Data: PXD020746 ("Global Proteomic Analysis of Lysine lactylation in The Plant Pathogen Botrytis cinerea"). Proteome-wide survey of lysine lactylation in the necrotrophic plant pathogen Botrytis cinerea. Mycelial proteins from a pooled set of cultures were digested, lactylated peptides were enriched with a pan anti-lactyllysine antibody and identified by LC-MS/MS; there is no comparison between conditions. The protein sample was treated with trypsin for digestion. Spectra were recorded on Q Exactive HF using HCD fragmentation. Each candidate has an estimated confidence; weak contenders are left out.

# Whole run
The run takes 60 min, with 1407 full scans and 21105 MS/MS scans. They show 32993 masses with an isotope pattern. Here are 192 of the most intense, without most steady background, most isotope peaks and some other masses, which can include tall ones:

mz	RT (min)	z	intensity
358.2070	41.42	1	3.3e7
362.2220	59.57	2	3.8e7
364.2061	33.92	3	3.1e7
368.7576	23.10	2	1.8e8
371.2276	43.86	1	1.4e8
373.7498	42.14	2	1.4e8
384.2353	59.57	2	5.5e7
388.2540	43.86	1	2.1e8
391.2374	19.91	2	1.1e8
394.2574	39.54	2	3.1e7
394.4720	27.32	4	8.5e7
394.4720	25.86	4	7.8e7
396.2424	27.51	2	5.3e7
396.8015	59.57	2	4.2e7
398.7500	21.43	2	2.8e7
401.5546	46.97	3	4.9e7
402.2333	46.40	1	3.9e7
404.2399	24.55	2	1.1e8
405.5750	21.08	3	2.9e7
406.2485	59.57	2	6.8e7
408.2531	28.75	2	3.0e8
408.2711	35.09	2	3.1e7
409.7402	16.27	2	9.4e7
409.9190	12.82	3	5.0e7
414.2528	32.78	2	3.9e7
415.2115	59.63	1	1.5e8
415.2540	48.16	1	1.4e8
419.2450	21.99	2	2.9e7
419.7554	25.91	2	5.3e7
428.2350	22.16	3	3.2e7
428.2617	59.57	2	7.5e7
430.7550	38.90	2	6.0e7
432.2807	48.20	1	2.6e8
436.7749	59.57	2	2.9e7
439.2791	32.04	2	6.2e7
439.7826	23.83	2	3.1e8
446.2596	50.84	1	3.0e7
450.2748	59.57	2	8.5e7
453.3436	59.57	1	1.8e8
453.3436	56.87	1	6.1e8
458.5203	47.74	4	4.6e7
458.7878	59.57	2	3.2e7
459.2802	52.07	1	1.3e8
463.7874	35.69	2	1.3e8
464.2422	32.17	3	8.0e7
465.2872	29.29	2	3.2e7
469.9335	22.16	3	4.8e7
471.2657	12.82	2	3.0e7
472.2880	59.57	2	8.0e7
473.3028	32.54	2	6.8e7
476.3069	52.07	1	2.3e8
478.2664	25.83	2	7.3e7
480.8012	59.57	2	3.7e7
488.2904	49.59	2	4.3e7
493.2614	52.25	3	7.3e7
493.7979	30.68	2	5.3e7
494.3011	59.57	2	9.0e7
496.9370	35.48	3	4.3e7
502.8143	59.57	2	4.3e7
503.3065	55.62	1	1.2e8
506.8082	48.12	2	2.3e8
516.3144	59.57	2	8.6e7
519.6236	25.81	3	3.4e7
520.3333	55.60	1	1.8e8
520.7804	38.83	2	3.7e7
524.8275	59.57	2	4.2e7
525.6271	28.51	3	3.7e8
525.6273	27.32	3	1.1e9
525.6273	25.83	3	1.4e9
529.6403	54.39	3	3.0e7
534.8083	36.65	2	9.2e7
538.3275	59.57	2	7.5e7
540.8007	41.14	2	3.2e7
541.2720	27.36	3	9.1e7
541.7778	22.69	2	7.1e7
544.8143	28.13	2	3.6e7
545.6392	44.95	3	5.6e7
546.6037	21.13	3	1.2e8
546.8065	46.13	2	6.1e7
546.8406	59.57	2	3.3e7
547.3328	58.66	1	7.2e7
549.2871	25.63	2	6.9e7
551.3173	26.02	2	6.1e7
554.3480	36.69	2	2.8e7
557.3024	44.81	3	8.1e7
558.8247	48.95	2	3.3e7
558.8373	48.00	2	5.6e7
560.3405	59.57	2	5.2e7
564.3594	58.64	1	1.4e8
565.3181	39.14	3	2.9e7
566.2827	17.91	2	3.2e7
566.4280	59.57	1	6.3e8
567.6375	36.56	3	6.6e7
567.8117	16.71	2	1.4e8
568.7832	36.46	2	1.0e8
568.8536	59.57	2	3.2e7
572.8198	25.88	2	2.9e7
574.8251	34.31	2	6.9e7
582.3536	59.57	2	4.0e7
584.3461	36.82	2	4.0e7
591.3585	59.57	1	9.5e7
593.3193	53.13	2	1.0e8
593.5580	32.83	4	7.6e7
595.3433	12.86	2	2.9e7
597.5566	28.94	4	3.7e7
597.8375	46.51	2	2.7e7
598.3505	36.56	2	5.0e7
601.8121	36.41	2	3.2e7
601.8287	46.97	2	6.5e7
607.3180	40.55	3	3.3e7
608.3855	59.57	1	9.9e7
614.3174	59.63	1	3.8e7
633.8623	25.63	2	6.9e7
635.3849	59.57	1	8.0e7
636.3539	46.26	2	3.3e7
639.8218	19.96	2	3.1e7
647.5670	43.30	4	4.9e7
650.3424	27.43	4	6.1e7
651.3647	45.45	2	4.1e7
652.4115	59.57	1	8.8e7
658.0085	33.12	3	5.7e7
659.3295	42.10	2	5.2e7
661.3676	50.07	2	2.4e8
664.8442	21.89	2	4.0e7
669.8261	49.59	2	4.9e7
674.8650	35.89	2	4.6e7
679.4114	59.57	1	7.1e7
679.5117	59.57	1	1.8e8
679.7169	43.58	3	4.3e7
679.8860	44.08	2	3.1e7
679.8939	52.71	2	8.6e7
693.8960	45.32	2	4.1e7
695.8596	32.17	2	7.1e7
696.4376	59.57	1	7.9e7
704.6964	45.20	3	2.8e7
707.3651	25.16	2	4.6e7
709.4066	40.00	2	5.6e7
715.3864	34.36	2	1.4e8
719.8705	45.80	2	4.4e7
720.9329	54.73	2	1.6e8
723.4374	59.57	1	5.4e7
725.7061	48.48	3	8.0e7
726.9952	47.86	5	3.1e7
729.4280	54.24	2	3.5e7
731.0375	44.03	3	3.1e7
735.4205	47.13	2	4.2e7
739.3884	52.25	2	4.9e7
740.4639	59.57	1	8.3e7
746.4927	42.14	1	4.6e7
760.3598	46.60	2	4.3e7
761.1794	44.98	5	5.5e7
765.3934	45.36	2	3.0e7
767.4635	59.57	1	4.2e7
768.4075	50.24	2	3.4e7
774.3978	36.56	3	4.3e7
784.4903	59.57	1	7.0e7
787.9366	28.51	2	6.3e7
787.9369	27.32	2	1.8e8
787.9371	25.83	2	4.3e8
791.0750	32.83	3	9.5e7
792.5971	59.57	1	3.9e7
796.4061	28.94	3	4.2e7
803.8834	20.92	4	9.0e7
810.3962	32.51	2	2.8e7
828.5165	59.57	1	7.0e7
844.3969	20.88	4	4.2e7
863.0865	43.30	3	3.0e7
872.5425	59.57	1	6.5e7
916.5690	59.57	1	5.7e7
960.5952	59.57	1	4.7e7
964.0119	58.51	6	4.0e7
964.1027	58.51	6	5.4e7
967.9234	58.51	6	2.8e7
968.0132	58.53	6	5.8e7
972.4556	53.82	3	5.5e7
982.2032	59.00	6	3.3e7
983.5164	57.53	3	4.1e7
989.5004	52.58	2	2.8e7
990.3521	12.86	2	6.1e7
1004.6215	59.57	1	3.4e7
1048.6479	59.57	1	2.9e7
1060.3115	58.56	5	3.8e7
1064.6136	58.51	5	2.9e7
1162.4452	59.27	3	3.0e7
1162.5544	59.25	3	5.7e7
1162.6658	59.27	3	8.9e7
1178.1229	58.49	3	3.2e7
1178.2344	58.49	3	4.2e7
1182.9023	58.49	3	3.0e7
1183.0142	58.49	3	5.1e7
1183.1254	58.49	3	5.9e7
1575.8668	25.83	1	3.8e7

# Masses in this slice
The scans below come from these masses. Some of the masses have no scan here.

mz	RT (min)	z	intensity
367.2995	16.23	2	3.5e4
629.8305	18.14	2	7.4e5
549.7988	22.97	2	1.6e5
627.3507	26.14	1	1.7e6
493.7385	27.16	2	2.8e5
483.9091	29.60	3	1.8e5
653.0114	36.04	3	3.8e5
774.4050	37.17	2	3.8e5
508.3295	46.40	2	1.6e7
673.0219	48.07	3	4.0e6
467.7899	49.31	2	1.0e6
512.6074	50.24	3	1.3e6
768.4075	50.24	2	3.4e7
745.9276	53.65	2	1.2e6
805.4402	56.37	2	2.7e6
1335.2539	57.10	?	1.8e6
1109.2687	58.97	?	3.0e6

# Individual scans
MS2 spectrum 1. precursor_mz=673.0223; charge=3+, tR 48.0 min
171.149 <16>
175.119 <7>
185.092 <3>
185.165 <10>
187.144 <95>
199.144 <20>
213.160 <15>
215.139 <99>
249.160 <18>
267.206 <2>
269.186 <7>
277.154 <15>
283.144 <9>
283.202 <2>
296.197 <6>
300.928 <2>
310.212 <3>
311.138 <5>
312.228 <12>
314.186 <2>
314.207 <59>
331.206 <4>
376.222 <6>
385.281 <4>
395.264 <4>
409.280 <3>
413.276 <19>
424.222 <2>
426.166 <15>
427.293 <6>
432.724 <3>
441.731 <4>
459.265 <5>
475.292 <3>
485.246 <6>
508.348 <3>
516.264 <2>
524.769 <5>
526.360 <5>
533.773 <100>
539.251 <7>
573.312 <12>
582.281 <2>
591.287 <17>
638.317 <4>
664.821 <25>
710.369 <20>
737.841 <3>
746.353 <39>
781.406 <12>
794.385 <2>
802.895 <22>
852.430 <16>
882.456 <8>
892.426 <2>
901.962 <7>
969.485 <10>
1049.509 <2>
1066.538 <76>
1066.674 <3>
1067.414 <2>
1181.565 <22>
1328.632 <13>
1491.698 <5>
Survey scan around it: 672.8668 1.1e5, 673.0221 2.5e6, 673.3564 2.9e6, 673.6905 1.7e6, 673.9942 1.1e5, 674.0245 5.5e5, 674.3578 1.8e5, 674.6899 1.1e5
Proposed sequence: TLVVLYFDPSTAHNQGVR, probability 99%
Fragment matches:
mz,ion
171.149,internal VV-CO
175.119,y1
185.092,internal PS
185.165,internal LV-CO
187.144,a2
199.144,internal VV
213.160,internal LV
215.139,b2
249.160,internal LY-CO
277.154,internal LY
283.144,internal YF-CO
296.197,b3-H2O
311.138,internal YF
312.228,internal LVV
314.207,b3
331.206,y3
376.222,internal VLY
385.281,a4
395.264,b4-H2O
413.276,b4
424.222,internal LYF
426.166,internal YFD
432.724,y8-H2O²⁺
441.731,y8²⁺
459.265,y4
475.292,internal VVLY
485.246,y9²⁺
508.348,b5-H2O
524.769,y10-H2O²⁺
526.360,b5
533.773,y10²⁺
539.251,internal LYFD
573.312,y5
582.281,y11-H2O²⁺
591.287,y11²⁺
664.821,y12²⁺
710.369,y6
737.841,y13-NH3²⁺
746.353,y13²⁺
781.406,y7
794.385,y14-NH3²⁺
802.895,y14²⁺
852.430,y15²⁺
882.456,y8
901.962,y16²⁺
969.485,y9
1049.509,y10-NH3
1066.538,y10
1181.565,y11
1328.632,y12
1491.698,y13

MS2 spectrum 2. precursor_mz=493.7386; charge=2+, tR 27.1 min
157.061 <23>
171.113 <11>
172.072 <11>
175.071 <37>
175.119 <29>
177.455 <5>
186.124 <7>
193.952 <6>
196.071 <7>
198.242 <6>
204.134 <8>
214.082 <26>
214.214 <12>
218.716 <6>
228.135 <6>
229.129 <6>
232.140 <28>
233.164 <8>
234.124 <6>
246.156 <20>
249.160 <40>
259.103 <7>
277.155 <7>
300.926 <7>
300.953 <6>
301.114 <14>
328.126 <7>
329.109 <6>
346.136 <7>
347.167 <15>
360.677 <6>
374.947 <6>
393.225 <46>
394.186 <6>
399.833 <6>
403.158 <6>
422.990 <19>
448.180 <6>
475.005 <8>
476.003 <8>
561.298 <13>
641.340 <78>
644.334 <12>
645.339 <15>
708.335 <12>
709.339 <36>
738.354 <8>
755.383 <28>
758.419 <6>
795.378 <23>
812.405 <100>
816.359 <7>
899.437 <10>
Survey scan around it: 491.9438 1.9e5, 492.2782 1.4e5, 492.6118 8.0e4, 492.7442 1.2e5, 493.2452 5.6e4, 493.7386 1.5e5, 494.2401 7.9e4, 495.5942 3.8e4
Proposed sequence: SSGNFTFAR, probability 98%
Fragment matches:
mz,ion
157.061,b2-H2O
172.072,internal GN
175.071,b2
175.119,y1
214.082,b3-H2O
229.129,y2-NH3
246.156,y2
259.103,internal SGN
328.126,b4-H2O
329.109,b4-NH3
346.136,b4
393.225,y3
641.340,y5
738.354,y6-NH3
755.383,y6
795.378,y7-NH3
812.405,y7
899.437,y8

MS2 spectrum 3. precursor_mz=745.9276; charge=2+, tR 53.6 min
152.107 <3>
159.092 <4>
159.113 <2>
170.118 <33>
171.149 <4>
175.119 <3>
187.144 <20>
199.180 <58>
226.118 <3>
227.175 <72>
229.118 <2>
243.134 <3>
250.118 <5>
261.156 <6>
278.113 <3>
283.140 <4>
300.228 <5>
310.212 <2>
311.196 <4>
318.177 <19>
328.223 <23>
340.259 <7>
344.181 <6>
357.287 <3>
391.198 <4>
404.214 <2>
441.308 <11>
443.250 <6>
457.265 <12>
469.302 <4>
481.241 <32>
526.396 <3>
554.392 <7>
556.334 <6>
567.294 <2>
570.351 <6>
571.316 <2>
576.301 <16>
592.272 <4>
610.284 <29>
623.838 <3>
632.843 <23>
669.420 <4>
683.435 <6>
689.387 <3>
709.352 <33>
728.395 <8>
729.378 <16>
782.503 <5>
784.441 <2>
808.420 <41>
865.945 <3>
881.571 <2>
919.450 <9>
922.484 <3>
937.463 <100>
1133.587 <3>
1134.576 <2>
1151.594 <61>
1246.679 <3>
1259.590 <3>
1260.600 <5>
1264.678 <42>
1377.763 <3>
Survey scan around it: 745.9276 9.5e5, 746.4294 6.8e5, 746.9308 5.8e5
Proposed sequence: LLLK[hydroxyisobutyryl]EVVEYGNK, probability 90%
Fragment matches:
mz,ion
199.180,a2
227.175,b2
229.118,internal EV
261.156,y2
300.228,internal LK[hydroxyisobutyryl]-CO
318.177,y3
328.223,internal LK[hydroxyisobutyryl]
340.259,b3
344.181,internal K[hydroxyisobutyryl]E
441.308,internal LLK[hydroxyisobutyryl]
443.250,internal K[hydroxyisobutyryl]EV
457.265,internal LK[hydroxyisobutyryl]E
481.241,y4
526.396,a4
554.392,b4
556.334,internal LK[hydroxyisobutyryl]EV
567.294,y9-H2O²⁺
570.351,internal LLK[hydroxyisobutyryl]E
576.301,y9²⁺
592.272,y5-H2O
610.284,y5
623.838,y10-H2O²⁺
632.843,y10²⁺
683.435,b5
689.387,y11²⁺
709.352,y6
782.503,b6
808.420,y7
881.571,b7
919.450,y8-H2O
937.463,y8
1133.587,y9-H2O
1134.576,y9-NH3
1151.594,y9
1246.679,y10-H2O
1264.678,y10
1377.763,y11

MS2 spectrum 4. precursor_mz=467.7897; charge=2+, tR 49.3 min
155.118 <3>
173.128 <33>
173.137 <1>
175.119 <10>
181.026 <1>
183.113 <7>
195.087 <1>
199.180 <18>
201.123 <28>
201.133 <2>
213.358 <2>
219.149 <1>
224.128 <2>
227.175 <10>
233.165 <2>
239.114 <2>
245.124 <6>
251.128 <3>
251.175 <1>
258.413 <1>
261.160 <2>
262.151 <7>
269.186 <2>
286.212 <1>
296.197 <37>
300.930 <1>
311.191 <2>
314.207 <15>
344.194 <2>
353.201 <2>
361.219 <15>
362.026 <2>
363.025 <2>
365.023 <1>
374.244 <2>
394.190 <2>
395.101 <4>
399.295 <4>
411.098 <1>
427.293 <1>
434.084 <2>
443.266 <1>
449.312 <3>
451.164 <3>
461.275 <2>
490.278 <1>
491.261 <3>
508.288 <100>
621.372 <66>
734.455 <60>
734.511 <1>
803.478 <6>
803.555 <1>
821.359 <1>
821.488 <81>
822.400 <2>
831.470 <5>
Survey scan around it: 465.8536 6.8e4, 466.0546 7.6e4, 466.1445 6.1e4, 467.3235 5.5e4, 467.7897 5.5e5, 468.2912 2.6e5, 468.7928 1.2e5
Proposed sequence: ISLIFVSR, probability 99%
Fragment matches:
mz,ion
173.128,a2
175.119,y1
183.113,b2-H2O
199.180,internal LI-CO
201.123,b2
227.175,internal LI
233.165,internal IF-CO
245.124,y2-NH3
261.160,internal IF
262.151,y2
286.212,a3
296.197,b3-H2O
311.191,y5²⁺
314.207,b3
344.194,y3-NH3
361.219,y3
374.244,internal LIF
399.295,a4
427.293,b4
461.275,internal SLIF
490.278,y4-H2O
491.261,y4-NH3
508.288,y4
621.372,y5
734.455,y6
803.478,y7-H2O
821.488,y7

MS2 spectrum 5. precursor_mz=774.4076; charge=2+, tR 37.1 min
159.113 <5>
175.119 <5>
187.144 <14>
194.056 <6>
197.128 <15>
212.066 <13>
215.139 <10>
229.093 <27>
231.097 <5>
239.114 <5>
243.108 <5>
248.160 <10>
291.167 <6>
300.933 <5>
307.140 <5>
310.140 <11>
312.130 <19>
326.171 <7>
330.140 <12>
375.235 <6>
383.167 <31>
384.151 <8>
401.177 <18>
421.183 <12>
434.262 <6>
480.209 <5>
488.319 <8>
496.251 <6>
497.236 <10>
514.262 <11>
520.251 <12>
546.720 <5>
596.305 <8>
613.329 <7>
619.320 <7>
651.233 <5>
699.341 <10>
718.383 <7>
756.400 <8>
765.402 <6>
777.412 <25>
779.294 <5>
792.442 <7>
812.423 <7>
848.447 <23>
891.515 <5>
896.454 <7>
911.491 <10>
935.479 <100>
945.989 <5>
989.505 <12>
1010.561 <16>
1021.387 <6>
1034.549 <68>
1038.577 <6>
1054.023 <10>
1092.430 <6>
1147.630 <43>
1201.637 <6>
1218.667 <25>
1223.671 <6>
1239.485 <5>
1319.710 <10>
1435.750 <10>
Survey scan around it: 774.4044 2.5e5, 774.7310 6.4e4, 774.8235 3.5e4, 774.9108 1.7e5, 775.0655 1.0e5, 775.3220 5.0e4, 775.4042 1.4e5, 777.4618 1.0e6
Proposed sequence: NNTALVSASSDLTVR, probability 99%
Fragment matches:
mz,ion
175.119,y1
212.066,b2-NH3
229.093,b2
312.130,b3-H2O
330.140,b3
375.235,y3
383.167,b4-H2O
384.151,b4-NH3
401.177,b4
488.319,y4
496.251,b5-H2O
497.236,b5-NH3
514.262,b5
596.305,b6-NH3
613.329,b6
765.402,parent-H2O²⁺
777.412,y7
848.447,y8
935.479,y9
1034.549,y10
1147.630,y11
1201.637,y12-NH3
1218.667,y12
1319.710,y13
Probably mixed in: LTESVNQNPHYFVASTVSVTK, charge 3, m/z 774.40; its peaks: b2 215.139, y2 248.160, y4 434.262, y8 792.442, y9 891.515, y10 1038.577, y13 1435.750

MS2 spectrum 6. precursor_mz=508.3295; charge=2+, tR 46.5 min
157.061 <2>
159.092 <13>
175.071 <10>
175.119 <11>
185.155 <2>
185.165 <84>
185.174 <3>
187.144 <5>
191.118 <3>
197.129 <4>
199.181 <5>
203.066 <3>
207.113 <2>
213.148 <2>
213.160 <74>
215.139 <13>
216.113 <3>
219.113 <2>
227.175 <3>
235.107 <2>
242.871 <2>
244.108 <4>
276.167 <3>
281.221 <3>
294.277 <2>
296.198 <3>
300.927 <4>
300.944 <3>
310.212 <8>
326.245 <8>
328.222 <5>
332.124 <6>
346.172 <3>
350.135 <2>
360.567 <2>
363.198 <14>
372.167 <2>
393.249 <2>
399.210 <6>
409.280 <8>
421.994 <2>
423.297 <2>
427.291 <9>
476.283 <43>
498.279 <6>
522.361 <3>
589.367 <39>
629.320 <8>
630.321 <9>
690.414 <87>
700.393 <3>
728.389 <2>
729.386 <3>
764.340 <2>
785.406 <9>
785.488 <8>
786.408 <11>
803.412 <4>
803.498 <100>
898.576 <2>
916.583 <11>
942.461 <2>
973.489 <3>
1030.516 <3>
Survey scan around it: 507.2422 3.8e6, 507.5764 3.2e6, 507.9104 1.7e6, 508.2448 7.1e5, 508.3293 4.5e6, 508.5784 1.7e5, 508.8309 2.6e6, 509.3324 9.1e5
Proposed sequence: VLLTIISTR, probability 99%
Fragment matches:
mz,ion
175.119,y1
185.165,a2
187.144,internal LT-CO
197.129,internal LT-H2O
199.181,internal LL-CO
213.160,b2
215.139,internal LT
227.175,internal LL
276.167,y2
310.212,internal LLT-H2O
326.245,b3
328.222,internal LLT
346.172,y3-NH3
363.198,y3
393.249,y7-H2O²⁺
409.280,b4-H2O
427.291,b4
476.283,y4
522.361,b5-H2O
589.367,y5
690.414,y6
785.488,y7-H2O
803.498,y7
898.576,y8-H2O
916.583,y8

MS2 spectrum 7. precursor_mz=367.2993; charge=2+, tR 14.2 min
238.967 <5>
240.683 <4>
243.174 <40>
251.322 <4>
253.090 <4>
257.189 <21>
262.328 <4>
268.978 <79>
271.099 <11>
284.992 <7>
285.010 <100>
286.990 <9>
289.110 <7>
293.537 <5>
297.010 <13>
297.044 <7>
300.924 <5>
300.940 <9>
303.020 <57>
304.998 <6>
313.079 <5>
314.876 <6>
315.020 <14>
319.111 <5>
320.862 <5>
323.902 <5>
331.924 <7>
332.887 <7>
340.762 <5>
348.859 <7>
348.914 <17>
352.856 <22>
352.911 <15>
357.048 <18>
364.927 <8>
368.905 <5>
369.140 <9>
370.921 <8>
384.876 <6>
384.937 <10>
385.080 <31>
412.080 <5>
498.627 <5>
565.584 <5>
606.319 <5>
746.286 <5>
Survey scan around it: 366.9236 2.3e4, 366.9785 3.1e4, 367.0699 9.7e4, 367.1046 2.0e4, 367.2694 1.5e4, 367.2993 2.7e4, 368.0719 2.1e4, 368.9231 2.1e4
Proposed sequence: unknown

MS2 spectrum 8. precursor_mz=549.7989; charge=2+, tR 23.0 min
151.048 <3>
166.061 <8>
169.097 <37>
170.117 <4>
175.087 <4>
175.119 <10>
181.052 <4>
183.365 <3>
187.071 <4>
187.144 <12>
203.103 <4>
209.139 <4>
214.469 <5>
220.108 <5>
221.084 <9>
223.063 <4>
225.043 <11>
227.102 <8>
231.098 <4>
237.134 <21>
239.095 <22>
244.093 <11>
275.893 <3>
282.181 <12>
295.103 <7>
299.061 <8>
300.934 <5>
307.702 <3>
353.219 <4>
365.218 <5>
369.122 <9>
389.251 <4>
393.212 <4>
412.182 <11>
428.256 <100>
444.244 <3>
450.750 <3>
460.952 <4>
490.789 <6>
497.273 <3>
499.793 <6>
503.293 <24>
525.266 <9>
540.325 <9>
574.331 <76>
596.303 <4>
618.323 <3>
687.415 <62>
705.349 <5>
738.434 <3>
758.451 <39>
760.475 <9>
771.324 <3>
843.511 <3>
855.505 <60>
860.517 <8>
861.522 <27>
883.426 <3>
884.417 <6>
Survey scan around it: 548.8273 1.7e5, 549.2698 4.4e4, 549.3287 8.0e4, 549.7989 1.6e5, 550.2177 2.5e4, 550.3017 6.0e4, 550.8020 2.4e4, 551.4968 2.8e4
Proposed sequence: GGEPALANK[hydroxyisobutyryl]R, probability 90%
Fragment matches:
mz,ion
169.097,internal PA
175.119,y1
187.071,internal GE
227.102,internal EP
244.093,b3
282.181,internal PAL
353.219,internal PALA
389.251,y2
412.182,b5
428.256,y7²⁺
497.273,a6
503.293,y3
525.266,b6
574.331,y4
596.303,b7
687.415,y5
758.451,y6
855.505,y7

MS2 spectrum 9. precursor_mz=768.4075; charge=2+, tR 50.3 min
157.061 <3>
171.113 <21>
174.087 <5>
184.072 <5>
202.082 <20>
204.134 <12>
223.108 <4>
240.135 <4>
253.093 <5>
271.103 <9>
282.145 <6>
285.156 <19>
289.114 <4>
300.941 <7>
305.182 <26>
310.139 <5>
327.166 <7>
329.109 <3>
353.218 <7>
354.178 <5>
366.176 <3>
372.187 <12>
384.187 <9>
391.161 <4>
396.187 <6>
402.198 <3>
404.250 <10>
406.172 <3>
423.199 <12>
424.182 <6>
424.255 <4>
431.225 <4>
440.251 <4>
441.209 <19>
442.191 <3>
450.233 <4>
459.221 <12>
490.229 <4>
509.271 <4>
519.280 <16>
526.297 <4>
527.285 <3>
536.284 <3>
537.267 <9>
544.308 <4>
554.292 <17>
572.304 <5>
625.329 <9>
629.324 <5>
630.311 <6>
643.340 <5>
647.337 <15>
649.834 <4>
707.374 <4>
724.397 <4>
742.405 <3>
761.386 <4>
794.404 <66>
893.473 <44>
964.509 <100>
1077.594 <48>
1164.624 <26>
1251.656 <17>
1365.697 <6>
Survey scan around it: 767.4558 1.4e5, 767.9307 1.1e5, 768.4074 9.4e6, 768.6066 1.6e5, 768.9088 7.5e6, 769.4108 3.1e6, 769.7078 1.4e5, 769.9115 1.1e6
Proposed sequence: GINSSIAVFQDVTGK, probability 99%
Fragment matches:
mz,ion
171.113,b2
174.087,internal NS-CO
184.072,internal NS-H2O
202.082,internal NS
204.134,y2
271.103,internal NSS-H2O
285.156,b3
289.114,internal NSS
305.182,y3
354.178,b4-H2O
372.187,b4
391.161,internal FQD
402.198,internal INSS
404.250,y4
431.225,a5
441.209,b5-H2O
442.191,b5-NH3
459.221,b5
490.229,internal VFQD
519.280,y5
544.308,a6
554.292,b6-H2O
572.304,b6
625.329,b7-H2O
629.324,y6-H2O
630.311,y6-NH3
643.340,b7
647.337,y6
724.397,b8-H2O
742.405,b8
794.404,y7
893.473,y8
964.509,y9
1077.594,y10
1164.624,y11
1251.656,y12
1365.697,y13

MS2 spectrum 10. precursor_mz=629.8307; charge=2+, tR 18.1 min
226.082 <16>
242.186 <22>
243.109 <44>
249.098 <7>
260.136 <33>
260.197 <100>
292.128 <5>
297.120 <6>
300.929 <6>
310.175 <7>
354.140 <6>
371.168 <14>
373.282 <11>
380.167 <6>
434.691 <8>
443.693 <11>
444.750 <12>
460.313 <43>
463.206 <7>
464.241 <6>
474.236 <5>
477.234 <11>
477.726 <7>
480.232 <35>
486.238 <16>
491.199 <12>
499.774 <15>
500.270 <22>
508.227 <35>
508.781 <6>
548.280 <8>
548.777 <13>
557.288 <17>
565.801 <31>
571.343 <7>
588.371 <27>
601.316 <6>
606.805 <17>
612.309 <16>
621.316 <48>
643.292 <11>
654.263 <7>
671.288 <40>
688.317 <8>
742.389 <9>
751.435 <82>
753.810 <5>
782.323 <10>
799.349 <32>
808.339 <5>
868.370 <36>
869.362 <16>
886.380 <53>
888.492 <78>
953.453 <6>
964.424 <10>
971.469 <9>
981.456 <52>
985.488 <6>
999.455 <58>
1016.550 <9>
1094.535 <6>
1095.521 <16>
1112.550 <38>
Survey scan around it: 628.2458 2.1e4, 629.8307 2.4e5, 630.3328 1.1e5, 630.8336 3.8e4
Proposed sequence: GANQHYQSILK, probability 99%
Fragment matches:
mz,ion
226.082,b3-NH3
242.186,y2-H2O
243.109,b3
260.197,y2
292.128,internal YQ
354.140,b4-NH3
371.168,b4
373.282,y3
380.167,internal NQH
434.691,b8-H2O²⁺
443.693,b8²⁺
444.750,y7²⁺
460.313,y4
480.232,a5
491.199,b5-NH3
499.774,y8-H2O²⁺
500.270,y8-NH3²⁺
508.227,b5
508.781,y8²⁺
557.288,y9-NH3²⁺
565.801,y9²⁺
571.343,y5-NH3
588.371,y5
601.316,y10²⁺
621.316,parent-NH3²⁺
643.292,a6
654.263,b6-NH3
671.288,b6
751.435,y6
782.323,b7-NH3
799.349,b7
868.370,b8-H2O
886.380,b8
888.492,y7
971.469,a9
981.456,b9-H2O
999.455,b9
1016.550,y8
1094.535,b10-H2O
1095.521,b10-NH3
1112.550,b10

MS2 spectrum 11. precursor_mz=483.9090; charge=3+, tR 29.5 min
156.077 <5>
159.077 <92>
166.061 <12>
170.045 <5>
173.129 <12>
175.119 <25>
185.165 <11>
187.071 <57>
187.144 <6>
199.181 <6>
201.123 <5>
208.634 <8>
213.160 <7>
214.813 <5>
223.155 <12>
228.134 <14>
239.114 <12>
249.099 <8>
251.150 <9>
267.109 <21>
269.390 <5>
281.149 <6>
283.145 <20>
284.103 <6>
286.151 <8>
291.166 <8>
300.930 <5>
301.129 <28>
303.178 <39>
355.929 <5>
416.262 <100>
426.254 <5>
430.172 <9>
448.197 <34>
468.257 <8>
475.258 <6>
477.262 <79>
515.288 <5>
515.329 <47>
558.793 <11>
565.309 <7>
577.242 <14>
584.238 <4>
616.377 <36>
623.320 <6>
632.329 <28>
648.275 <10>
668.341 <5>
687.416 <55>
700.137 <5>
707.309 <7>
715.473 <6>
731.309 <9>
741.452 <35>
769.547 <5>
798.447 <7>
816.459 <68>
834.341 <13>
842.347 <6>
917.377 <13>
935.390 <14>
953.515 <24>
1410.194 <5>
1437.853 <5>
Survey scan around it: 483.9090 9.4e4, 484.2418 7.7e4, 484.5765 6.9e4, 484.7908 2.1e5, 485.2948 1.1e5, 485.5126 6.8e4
Proposed sequence: GEFYHEATVLQR, probability 99%
Fragment matches:
mz,ion
159.077,a2
173.129,internal TV-CO
175.119,y1
185.165,internal VL-CO
187.071,b2
201.123,internal TV
208.634,y3²⁺
213.160,internal VL
239.114,internal HE-CO
249.099,internal HE-H2O
267.109,internal HE
286.151,y2-NH3
301.129,internal YH
303.178,y2
416.262,y3
430.172,internal YHE
448.197,internal FYH
468.257,y8-H2O²⁺
477.262,y8²⁺
515.329,y4
558.793,y9²⁺
577.242,internal EFYH
616.377,y5
623.320,y10-H2O²⁺
632.329,y10²⁺
687.416,y6
798.447,y7-H2O
816.459,y7
834.341,b7
917.377,b8-H2O
935.390,b8
953.515,y8

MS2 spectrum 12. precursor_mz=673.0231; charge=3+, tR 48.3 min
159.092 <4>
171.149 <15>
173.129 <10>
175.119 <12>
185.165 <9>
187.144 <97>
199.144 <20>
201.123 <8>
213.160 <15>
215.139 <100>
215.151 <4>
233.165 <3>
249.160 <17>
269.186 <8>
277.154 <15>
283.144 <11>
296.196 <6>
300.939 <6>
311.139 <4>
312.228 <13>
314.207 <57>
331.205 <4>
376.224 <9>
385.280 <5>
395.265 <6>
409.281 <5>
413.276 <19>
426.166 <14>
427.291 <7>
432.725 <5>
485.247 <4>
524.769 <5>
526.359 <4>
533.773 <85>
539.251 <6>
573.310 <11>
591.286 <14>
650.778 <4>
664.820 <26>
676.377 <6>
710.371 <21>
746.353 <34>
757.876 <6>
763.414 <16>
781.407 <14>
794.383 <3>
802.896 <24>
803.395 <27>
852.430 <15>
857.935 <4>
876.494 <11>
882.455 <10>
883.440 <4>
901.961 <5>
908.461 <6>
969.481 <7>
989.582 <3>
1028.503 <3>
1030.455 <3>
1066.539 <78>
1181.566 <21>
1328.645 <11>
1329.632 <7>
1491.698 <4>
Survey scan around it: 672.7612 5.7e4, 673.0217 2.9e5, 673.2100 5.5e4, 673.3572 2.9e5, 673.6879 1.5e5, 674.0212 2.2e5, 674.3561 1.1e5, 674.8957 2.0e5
The same precursor as scan 1 and at about the same time. Shared peaks include scan 1's y11²⁺, y12, y12²⁺, y13, y13²⁺, y14²⁺, y15²⁺ and y16²⁺.
Proposed sequence: TLVVLYFDPSTAHNQGVR, probability 99%
Fragment matches:
mz,ion
171.149,internal VV-CO
175.119,y1
185.165,internal LV-CO
187.144,a2
199.144,internal VV
213.160,internal LV
215.139,b2
249.160,internal LY-CO
277.154,internal LY
283.144,internal YF-CO
296.196,b3-H2O
311.139,internal YF
312.228,internal LVV
314.207,b3
376.224,internal VLY
385.280,a4
395.265,b4-H2O
413.276,b4
426.166,internal YFD
432.725,y8-H2O²⁺
485.247,y9²⁺
524.769,y10-H2O²⁺
526.359,b5
533.773,y10²⁺
539.251,internal LYFD
573.310,y5
591.286,y11²⁺
664.820,y12²⁺
710.371,y6
746.353,y13²⁺
781.407,y7
794.383,y14-NH3²⁺
802.896,y14²⁺
803.395,y14²⁺ 13C
852.430,y15²⁺
882.455,y8
901.961,y16²⁺
969.481,y9
1066.539,y10
1181.566,y11
1328.645,y12
1491.698,y13

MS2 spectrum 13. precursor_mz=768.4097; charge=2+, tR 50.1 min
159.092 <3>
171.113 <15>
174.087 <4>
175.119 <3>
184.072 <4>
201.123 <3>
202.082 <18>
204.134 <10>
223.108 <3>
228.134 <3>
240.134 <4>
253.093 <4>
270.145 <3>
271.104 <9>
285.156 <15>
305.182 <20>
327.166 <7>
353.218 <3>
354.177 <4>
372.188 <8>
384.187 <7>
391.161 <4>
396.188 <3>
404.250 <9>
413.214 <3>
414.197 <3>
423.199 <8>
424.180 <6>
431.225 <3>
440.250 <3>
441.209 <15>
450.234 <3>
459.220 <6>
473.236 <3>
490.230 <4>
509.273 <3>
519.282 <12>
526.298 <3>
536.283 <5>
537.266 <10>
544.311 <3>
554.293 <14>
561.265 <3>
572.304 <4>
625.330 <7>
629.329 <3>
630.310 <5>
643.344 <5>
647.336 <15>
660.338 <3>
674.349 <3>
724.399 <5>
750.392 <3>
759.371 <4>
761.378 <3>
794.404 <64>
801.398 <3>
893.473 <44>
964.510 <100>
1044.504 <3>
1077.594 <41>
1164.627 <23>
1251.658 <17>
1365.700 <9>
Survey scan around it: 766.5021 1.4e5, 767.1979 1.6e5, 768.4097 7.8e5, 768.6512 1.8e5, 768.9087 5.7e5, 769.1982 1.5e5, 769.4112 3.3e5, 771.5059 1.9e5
The same precursor as scan 9 and at about the same time. The peaks in common include scan 9's y6, y7, y8, y9, y10, y11, y12 and y13.
Proposed sequence: GINSSIAVFQDVTGK, probability 99%
Fragment matches:
mz,ion
171.113,b2
174.087,internal NS-CO
184.072,internal NS-H2O
201.123,internal SI
202.082,internal NS
204.134,y2
228.134,internal IN
285.156,b3
305.182,y3
354.177,b4-H2O
372.188,b4
391.161,internal FQD
404.250,y4
431.225,a5
441.209,b5-H2O
459.220,b5
490.230,internal VFQD
519.282,y5
544.311,a6
554.293,b6-H2O
572.304,b6
625.330,b7-H2O
629.329,y6-H2O
630.310,y6-NH3
643.344,b7
647.336,y6
674.349,y13-H2O²⁺
724.399,b8-H2O
794.404,y7
893.473,y8
964.510,y9
1077.594,y10
1164.627,y11
1251.658,y12
1365.700,y13

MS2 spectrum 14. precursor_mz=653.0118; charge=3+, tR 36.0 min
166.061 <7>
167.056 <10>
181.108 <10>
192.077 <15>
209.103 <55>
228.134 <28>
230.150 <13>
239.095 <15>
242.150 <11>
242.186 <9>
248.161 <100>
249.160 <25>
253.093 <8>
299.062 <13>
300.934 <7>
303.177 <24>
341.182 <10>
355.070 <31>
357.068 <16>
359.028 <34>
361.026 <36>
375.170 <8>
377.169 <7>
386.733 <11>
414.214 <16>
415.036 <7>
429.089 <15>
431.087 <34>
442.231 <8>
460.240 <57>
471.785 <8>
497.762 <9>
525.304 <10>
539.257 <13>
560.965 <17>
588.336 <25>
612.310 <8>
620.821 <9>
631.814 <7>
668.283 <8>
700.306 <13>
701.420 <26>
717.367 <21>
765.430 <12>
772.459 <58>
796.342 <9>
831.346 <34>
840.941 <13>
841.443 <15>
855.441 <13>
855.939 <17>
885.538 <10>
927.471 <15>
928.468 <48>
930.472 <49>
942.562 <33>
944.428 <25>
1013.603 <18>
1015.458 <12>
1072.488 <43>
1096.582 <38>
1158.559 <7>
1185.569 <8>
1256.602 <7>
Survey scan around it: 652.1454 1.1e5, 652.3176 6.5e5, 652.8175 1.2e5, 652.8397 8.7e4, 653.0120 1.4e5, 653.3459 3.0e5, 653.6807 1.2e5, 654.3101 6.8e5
Proposed sequence: YIHDNGMLAGIAIKPDTK, probability 99%
Fragment matches:
mz,ion
230.150,y2-H2O
242.150,internal LAG
242.186,internal IK
248.161,y2
249.160,a2
253.093,internal HD
341.182,internal KPD
386.733,y7²⁺
414.214,b3
442.231,y4-H2O
460.240,y4
471.785,y9²⁺
560.965,y16³⁺
588.336,y5
700.306,b6
701.420,y6
772.459,y7
831.346,b7
840.941,y16²⁺
841.443,y16²⁺ 13C
855.441,b16²⁺
855.939,b16²⁺ 13C
885.538,y8
942.562,y9
944.428,b8
1013.603,y10
1015.458,b9
1072.488,b10
1185.569,b11
1256.602,b12

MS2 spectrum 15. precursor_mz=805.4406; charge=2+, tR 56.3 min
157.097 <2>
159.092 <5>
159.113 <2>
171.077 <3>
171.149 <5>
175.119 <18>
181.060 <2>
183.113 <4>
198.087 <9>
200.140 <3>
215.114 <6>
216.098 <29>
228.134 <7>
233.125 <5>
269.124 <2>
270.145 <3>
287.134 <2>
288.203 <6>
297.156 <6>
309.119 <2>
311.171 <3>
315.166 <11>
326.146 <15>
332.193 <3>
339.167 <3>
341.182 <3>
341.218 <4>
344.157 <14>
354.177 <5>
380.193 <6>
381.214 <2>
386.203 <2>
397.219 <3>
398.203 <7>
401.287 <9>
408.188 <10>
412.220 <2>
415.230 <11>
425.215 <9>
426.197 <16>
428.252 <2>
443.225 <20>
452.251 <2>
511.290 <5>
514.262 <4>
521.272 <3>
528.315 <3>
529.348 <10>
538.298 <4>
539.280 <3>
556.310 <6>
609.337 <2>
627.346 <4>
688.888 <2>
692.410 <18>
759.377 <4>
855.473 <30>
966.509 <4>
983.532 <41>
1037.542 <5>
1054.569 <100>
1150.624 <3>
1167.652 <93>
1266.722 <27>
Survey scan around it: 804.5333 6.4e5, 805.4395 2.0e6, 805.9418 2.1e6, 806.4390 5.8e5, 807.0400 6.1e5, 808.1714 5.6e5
Proposed sequence: GASQVIAQYYQLIR, probability 99%
Fragment matches:
mz,ion
175.119,y1
198.087,b3-H2O
200.140,internal QV-CO
216.098,b3
228.134,internal QV
269.124,internal ASQ-H2O
287.134,internal ASQ
288.203,y2
297.156,internal SQV-H2O
315.166,internal SQV
326.146,b4-H2O
341.218,internal QVI
344.157,b4
386.203,internal ASQV
401.287,y3
415.230,a5
425.215,b5-H2O
426.197,b5-NH3
428.252,internal SQVI
443.225,b5
528.315,a6
529.348,y4
538.298,b6-H2O
539.280,b6-NH3
556.310,b6
609.337,b7-H2O
627.346,b7
692.410,y5
855.473,y6
966.509,y7-NH3
983.532,y7
1037.542,y8-NH3
1054.569,y8
1150.624,y9-NH3
1167.652,y9
1266.722,y10

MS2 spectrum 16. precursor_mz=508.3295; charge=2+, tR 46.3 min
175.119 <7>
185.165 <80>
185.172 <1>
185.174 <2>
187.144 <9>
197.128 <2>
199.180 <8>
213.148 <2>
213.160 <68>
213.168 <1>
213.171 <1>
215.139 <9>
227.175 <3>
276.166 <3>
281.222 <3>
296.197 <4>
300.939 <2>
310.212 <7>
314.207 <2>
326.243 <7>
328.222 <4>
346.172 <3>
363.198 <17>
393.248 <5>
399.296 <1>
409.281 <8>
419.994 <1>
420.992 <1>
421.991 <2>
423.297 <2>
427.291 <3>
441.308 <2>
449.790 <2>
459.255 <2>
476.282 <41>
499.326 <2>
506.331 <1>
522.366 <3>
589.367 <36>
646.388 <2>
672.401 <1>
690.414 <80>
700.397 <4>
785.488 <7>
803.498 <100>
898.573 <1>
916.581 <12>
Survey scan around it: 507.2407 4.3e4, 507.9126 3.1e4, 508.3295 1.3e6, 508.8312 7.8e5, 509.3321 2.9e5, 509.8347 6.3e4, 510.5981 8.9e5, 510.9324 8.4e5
Same precursor as scan 6 and at about the same time. The peaks in common include that scan's y1, y2, y3, y4, y5, y6, y7 and y8.
Proposed sequence: VLLTIISTR, probability 99%
Fragment matches:
mz,ion
175.119,y1
185.165,a2
187.144,internal LT-CO
197.128,internal LT-H2O
199.180,internal LL-CO
213.160,b2
215.139,internal LT
227.175,internal LL
276.166,y2
296.197,internal IIS-H2O
310.212,internal LLT-H2O
314.207,internal IIS
326.243,b3
328.222,internal LLT
346.172,y3-NH3
363.198,y3
393.248,y7-H2O²⁺
399.296,a4
409.281,b4-H2O
427.291,b4
441.308,internal LLTI
449.790,y8-H2O²⁺
459.255,y4-NH3
476.282,y4
499.326,parent-H2O²⁺
522.366,b5-H2O
589.367,y5
672.401,y6-H2O
690.414,y6
785.488,y7-H2O
803.498,y7
898.573,y8-H2O
916.581,y8

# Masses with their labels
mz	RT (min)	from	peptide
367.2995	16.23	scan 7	unassigned
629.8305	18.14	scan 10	GANQHYQSILK
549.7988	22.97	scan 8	GGEPALANK[hydroxyisobutyryl]R
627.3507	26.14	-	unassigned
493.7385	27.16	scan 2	SSGNFTFAR
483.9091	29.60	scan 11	GEFYHEATVLQR
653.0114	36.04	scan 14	YIHDNGMLAGIAIKPDTK
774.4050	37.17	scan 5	NNTALVSASSDLTVR
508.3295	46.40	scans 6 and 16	VLLTIISTR
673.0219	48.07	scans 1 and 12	TLVVLYFDPSTAHNQGVR
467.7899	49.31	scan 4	ISLIFVSR
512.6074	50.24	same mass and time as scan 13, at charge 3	GINSSIAVFQDVTGK
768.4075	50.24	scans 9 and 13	GINSSIAVFQDVTGK
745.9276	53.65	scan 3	LLLK[hydroxyisobutyryl]EVVEYGNK
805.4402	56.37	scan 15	GASQVIAQYYQLIR
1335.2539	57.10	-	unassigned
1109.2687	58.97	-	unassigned